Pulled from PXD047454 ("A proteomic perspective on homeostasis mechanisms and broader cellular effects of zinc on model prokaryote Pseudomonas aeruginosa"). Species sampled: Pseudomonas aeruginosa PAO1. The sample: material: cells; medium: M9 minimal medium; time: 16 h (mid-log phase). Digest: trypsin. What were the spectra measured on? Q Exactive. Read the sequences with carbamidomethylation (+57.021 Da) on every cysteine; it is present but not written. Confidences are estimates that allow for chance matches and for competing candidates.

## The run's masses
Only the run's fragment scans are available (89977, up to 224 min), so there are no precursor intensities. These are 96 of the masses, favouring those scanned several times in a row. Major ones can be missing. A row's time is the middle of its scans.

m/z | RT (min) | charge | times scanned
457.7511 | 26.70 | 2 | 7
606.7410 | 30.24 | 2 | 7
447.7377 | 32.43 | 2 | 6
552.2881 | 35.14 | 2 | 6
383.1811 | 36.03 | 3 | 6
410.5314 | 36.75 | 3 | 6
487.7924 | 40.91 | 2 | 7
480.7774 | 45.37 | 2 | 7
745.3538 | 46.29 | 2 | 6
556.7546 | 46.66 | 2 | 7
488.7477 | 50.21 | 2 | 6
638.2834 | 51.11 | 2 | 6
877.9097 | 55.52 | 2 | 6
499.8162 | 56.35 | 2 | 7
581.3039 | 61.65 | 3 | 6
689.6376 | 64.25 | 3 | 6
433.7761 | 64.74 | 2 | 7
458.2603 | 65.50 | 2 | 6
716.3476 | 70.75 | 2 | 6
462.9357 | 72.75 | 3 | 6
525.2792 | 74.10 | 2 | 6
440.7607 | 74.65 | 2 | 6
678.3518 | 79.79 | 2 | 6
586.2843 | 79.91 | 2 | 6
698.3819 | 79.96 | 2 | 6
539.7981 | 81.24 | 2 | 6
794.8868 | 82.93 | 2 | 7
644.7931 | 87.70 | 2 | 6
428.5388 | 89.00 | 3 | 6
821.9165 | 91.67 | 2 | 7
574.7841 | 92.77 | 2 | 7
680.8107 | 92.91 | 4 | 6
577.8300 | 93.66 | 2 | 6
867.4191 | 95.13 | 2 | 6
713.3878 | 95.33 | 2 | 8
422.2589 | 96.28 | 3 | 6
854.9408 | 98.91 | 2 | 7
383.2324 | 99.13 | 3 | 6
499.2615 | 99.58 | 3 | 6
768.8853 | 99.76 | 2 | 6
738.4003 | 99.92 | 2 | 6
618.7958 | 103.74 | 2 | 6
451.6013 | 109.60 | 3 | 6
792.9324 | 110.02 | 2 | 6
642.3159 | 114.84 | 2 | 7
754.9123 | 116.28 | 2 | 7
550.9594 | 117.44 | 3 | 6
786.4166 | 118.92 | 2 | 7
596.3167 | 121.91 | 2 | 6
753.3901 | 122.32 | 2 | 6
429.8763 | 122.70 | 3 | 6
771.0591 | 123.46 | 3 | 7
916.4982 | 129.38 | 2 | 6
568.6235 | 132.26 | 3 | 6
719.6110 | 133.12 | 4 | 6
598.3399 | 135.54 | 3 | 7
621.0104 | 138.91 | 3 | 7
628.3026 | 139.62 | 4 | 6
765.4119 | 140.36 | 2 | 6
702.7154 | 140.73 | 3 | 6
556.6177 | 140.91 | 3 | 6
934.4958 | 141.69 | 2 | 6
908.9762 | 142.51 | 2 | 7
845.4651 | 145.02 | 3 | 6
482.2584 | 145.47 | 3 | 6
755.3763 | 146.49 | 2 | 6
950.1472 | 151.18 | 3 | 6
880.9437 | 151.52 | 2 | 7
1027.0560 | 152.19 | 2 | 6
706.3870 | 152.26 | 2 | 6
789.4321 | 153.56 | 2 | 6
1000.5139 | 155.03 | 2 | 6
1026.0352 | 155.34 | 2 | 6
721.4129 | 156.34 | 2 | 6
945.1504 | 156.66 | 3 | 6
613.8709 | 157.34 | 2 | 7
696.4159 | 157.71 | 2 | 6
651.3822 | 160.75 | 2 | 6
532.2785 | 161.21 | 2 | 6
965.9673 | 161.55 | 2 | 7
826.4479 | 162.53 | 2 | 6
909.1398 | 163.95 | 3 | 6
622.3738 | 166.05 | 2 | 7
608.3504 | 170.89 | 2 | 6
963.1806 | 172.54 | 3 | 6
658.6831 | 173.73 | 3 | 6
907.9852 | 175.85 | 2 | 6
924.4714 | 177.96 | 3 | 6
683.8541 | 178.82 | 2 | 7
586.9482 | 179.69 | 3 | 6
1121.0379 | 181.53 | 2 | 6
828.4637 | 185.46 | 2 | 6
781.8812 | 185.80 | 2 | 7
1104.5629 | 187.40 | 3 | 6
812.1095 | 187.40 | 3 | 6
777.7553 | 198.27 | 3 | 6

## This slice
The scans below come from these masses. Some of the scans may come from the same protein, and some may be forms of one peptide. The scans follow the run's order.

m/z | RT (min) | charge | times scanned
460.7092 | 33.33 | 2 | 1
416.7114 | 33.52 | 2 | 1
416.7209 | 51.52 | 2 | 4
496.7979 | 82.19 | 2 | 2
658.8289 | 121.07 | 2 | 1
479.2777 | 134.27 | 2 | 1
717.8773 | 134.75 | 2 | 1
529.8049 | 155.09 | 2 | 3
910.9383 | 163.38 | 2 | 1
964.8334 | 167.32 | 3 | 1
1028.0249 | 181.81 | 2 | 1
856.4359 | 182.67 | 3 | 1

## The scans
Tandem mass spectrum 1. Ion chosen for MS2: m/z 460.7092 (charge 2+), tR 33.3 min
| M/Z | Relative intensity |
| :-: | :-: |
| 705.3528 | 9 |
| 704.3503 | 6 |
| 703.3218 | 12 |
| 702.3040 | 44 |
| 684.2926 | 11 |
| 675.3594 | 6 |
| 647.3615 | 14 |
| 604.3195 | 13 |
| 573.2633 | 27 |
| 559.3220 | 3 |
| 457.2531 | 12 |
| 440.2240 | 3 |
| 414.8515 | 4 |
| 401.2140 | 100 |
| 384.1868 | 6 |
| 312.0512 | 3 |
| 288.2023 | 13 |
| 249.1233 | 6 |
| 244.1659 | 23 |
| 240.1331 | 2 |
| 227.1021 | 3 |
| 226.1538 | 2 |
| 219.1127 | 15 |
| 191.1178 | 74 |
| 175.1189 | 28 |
Best match: AFEGDPER, 99%
Protein: Beta-hexosaminidase (nagZ, Q9HZK0)
Peak labels:
| m/z | ion |
|---|---|
| 175.1189 | y1 |
| 191.1178 | a2 |
| 219.1127 | b2 |
| 227.1021 | internal PE |
| 384.1868 | y3-NH3 |
| 401.2140 | y3 |
| 573.2633 | y5 |
| 684.2926 | y6-H2O |
| 702.3040 | y6 |

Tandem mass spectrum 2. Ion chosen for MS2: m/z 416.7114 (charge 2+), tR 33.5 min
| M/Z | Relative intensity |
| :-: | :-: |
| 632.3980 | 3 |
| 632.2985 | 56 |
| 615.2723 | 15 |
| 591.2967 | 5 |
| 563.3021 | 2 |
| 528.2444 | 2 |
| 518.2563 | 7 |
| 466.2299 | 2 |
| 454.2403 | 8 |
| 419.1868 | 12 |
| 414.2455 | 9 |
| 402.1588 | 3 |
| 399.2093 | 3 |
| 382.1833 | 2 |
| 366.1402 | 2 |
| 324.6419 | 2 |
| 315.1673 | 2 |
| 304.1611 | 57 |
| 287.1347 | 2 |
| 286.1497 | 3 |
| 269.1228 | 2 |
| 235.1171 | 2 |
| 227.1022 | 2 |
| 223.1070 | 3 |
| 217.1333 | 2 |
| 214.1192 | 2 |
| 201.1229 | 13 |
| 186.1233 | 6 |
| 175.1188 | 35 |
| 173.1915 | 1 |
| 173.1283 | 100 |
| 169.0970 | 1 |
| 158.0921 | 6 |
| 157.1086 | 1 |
Best match: SLNVDER, 99%
Protein: UPF0434 protein PA2980 (PA2980, Q9HZM4)
Peak labels:
| m/z | ion |
|---|---|
| 157.1086 | y1-H2O |
| 158.0921 | y1-NH3 |
| 173.1283 | a2 |
| 175.1188 | y1 |
| 186.1233 | internal NV-CO |
| 201.1229 | b2 |
| 214.1192 | internal NV |
| 286.1497 | y2-H2O |
| 287.1347 | y2-NH3 |
| 304.1611 | y2 |
| 315.1673 | b3 |
| 402.1588 | y3-NH3 |
| 419.1868 | y3 |
| 518.2563 | y4 |
| 615.2723 | y5-NH3 |
| 632.2985 | y5 |

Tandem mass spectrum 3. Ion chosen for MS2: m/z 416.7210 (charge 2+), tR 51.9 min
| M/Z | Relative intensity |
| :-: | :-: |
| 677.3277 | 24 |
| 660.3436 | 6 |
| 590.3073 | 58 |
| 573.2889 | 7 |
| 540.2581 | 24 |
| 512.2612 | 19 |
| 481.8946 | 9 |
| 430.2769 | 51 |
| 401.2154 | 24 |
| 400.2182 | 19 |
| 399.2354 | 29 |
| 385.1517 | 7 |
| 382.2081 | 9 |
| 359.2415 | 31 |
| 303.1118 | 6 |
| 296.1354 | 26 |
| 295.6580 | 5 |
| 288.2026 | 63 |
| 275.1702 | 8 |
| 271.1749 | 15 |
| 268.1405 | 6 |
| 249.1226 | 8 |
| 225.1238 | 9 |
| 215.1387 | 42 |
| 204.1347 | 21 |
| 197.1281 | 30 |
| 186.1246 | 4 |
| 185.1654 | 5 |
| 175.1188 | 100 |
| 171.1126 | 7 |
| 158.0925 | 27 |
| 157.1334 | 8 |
Best match: ELCAAIR, 99%
Protein: Beta-hexosaminidase (nagZ, Q9HZK0)
Peak labels:
| m/z | ion |
|---|---|
| 158.0925 | y1-NH3 |
| 175.1188 | y1 |
| 215.1387 | a2 |
| 225.1238 | b2-H2O |
| 271.1749 | y2-NH3 |
| 288.2026 | y2 |
| 295.6580 | y5²⁺ |
| 303.1118 | internal CAA |
| 359.2415 | y3 |
| 385.1517 | b3-H2O |
| 430.2769 | y4 |
| 590.3073 | y5 |

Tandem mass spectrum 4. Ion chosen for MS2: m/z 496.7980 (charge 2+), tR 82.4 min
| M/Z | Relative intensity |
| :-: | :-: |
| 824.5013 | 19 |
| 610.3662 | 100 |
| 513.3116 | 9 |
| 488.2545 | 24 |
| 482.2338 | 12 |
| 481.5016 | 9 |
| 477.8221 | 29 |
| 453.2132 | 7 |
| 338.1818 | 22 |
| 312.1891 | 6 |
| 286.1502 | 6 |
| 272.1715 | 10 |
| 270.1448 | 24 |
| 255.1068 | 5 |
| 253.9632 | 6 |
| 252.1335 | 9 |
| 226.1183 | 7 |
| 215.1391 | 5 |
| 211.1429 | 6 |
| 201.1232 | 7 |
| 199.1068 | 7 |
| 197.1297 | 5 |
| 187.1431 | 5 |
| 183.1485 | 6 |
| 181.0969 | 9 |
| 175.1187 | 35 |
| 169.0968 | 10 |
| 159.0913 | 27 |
Best match: APTLPPLQR, 99%
Protein: Uncharacterized protein (PA0981, Q9I4Y8)
Peak labels:
| m/z | ion |
|---|---|
| 169.0968 | b2 |
| 175.1187 | y1 |
| 181.0969 | internal PT-H2O |
| 183.1485 | internal LP-CO |
| 187.1431 | internal TL-CO |
| 197.1297 | internal TL-H2O |
| 199.1068 | internal PT |
| 211.1429 | internal LP |
| 215.1391 | internal TL |
| 252.1335 | b3-H2O |
| 270.1448 | b3 |
| 286.1502 | y2-NH3 |
| 312.1891 | internal PTL |
| 513.3116 | y4 |
| 610.3662 | y5 |
| 824.5013 | y7 |

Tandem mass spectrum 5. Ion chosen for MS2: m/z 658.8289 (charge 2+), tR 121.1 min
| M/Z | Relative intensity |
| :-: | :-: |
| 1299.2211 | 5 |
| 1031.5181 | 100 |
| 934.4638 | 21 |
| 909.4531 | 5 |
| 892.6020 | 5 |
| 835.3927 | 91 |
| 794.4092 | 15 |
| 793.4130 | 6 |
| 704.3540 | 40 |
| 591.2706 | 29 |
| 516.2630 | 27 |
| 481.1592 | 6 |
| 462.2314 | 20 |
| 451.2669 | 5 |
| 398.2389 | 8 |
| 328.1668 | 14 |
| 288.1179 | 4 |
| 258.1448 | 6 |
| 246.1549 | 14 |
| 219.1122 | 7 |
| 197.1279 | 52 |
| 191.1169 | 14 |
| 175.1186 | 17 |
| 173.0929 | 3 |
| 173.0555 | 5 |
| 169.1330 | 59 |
Best match: DGIPVMLESEAR, 99%
Protein: UPF0434 protein PA2980 (PA2980, Q9HZM4)
Peak labels:
| m/z | ion |
|---|---|
| 169.1330 | internal PV-CO |
| 173.0555 | b2 |
| 175.1186 | y1 |
| 197.1279 | internal PV |
| 246.1549 | y2 |
| 258.1448 | a3 |
| 288.1179 | internal SEA |
| 328.1668 | internal PVM |
| 462.2314 | y4 |
| 516.2630 | y9²⁺ |
| 591.2706 | y5 |
| 704.3540 | y6 |
| 835.3927 | y7 |
| 934.4638 | y8 |
| 1031.5181 | y9 |

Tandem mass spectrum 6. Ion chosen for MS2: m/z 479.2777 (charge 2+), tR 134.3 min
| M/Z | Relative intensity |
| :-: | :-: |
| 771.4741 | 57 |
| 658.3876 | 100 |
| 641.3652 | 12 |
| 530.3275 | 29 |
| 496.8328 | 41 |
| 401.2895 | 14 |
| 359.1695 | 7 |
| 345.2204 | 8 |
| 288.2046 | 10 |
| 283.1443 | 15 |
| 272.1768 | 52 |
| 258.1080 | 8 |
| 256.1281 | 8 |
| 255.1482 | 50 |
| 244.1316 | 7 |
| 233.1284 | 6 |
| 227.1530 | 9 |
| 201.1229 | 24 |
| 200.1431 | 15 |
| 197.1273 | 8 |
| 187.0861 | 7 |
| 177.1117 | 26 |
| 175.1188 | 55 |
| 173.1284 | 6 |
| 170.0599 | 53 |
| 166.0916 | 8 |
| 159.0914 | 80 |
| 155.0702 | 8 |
Best match: WLQEILR, 99%
Protein: Beta-hexosaminidase (nagZ, Q9HZK0)
Peak labels:
| m/z | ion |
|---|---|
| 159.0914 | imm(W) |
| 175.1188 | y1 |
| 258.1080 | internal QE |
| 272.1768 | a2 |
| 288.2046 | y2 |
| 401.2895 | y3 |
| 530.3275 | y4 |
| 641.3652 | y5-NH3 |
| 658.3876 | y5 |
| 771.4741 | y6 |

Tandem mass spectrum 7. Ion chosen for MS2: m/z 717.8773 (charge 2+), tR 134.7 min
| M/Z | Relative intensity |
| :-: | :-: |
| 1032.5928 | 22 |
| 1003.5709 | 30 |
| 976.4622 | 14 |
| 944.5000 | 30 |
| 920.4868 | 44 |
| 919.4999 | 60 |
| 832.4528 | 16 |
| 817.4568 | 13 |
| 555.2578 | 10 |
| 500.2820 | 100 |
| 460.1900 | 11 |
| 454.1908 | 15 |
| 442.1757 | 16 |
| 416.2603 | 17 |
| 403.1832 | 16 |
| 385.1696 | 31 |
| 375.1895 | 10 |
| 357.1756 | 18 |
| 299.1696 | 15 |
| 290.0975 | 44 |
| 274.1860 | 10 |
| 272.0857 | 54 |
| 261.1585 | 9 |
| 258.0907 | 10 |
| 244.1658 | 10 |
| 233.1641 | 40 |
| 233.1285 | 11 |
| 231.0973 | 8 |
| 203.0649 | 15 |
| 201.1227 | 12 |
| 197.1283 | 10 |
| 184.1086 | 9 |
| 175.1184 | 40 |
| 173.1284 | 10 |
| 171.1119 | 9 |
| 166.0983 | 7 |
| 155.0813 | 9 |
Best match: SDSLLSIPCTTIK, 90%
Protein: Glutathione peroxidase (PA2826, Q9I017)
Peak labels:
| m/z | ion |
|---|---|
| 203.0649 | b2 |
| 272.0857 | b3-H2O |
| 290.0975 | b3 |
| 375.1895 | a4 |
| 385.1696 | b4-H2O |
| 403.1832 | b4 |
| 832.4528 | y7 |
| 919.4999 | y8 |
| 1032.5928 | y9 |

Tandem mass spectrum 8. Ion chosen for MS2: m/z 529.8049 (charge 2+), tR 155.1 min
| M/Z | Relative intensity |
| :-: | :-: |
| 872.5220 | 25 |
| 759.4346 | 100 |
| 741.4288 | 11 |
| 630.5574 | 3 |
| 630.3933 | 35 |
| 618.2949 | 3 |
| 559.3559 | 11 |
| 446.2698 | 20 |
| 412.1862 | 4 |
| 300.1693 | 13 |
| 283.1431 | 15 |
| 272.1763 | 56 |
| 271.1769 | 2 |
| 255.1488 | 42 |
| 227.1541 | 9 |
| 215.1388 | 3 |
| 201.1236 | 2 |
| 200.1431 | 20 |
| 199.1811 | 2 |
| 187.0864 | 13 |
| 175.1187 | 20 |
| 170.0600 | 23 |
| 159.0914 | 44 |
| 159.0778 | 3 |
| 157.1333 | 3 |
Best match: WLEALSALR, 99%
Protein: Beta-hexosaminidase (nagZ, Q9HZK0)
Peak labels:
| m/z | ion |
|---|---|
| 159.0778 | internal SA |
| 159.0914 | imm(W) |
| 175.1187 | y1 |
| 201.1236 | internal LS |
| 271.1769 | y2-NH3 |
| 272.1763 | a2 |
| 300.1693 | b2 |
| 446.2698 | y4 |
| 559.3559 | y5 |
| 630.3933 | y6 |
| 741.4288 | y7-H2O |
| 759.4346 | y7 |
| 872.5220 | y8 |

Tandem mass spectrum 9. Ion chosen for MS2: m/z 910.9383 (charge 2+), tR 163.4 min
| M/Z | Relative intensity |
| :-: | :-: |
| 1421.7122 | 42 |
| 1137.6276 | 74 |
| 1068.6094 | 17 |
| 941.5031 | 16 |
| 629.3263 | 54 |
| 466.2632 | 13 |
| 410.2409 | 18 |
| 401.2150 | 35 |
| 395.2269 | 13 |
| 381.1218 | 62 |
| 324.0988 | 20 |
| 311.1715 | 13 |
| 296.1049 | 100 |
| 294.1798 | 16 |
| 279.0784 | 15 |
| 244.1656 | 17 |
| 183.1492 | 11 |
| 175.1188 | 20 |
Best match: unknown
Several fragments fit a peptide of similar m/z: CYGSTNPVNVVYATFK [z=2] - y2 294.1798, b2 324.0988, b3 381.1218, y3 395.2269, y4 466.2632, y5 629.3263, y8 941.5031, y10 1137.6276

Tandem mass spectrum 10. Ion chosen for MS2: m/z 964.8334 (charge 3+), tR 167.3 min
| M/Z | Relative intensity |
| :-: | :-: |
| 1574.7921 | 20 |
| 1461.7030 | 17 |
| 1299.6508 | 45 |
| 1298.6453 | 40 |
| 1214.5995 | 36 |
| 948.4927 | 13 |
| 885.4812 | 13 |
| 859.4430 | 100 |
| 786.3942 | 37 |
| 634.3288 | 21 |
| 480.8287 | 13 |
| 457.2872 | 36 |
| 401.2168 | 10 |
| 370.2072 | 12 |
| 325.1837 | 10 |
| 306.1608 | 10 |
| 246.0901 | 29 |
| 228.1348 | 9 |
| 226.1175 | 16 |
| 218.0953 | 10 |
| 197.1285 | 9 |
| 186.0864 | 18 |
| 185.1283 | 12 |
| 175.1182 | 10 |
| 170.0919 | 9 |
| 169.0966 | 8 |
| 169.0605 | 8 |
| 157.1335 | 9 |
Best match: LAGQLDALMPAHVIYPQVDPQPAGFSR isolated at M+1, 90%
Protein: Beta-hexosaminidase (nagZ, Q9HZK0)
Peak labels:
| m/z | ion |
|---|---|
| 157.1335 | a2 |
| 169.0966 | internal PA |
| 175.1182 | y1 |
| 185.1283 | b2 |
| 186.0864 | internal GQ |
| 226.1175 | internal PQ |
| 228.1348 | internal QV |
| 325.1837 | internal PQV |
| 370.2072 | b4 |
| 634.3288 | y6 |
| 859.4430 | y8 |
| 1298.6453 | y12 |
| 1299.6508 | y12 13C |
| 1461.7030 | y13 |
| 1574.7921 | y14 |

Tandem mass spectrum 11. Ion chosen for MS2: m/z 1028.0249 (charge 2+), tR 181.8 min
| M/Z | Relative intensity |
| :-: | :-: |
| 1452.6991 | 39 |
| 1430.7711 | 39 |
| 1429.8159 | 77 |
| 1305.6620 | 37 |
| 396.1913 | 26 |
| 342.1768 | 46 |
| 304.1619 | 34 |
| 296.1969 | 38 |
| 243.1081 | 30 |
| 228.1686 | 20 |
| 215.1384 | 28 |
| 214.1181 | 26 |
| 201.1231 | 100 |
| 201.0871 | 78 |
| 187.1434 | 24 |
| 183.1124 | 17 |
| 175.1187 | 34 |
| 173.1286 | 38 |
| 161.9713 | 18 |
Best match: not identified

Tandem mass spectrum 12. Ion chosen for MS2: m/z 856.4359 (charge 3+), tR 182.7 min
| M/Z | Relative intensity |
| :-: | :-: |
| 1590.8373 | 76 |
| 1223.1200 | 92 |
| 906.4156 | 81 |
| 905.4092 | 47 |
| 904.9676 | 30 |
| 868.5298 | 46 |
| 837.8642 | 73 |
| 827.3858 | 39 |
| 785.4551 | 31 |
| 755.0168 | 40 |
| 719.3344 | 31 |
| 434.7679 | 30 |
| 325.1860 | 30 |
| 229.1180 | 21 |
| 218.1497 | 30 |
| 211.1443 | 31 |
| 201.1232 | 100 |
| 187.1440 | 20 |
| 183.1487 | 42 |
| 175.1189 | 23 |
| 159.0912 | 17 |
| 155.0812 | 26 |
Best match: not identified

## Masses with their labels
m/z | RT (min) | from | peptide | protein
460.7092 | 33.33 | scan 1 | AFEGDPER | nagZ
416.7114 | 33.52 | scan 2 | SLNVDER | PA2980
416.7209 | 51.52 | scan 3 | ELCAAIR | nagZ
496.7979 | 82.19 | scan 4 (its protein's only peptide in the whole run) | APTLPPLQR | Uncharacterized protein (Q9I4Y8) (rests on one peptide)
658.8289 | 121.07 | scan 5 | DGIPVMLESEAR | PA2980
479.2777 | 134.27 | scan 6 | WLQEILR | nagZ
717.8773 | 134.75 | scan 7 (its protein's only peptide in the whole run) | SDSLLSIPCTTIK | Glutathione peroxidase (Q9I017) (rests on one peptide)
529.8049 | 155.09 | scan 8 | WLEALSALR | nagZ
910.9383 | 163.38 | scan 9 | unknown | -
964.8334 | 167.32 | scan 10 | LAGQLDALMPAHVIYPQVDPQPAGFSR isolated at M+1 | nagZ
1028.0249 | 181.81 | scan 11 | unknown | -
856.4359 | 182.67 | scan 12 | unknown | -

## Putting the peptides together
- Scans 1, 3, 6, 8 and 10: 5 peptides of Beta-hexosaminidase (nagZ, Q9HZK0). These scans cover residues 45-51, 132-139, 198-224, 226-232 and 318-326 of its 332 residues.
- Scans 2 and 5: 2 peptides of UPF0434 protein PA2980 (PA2980, Q9HZM4). These scans cover residues 40-58 of its 61 residues.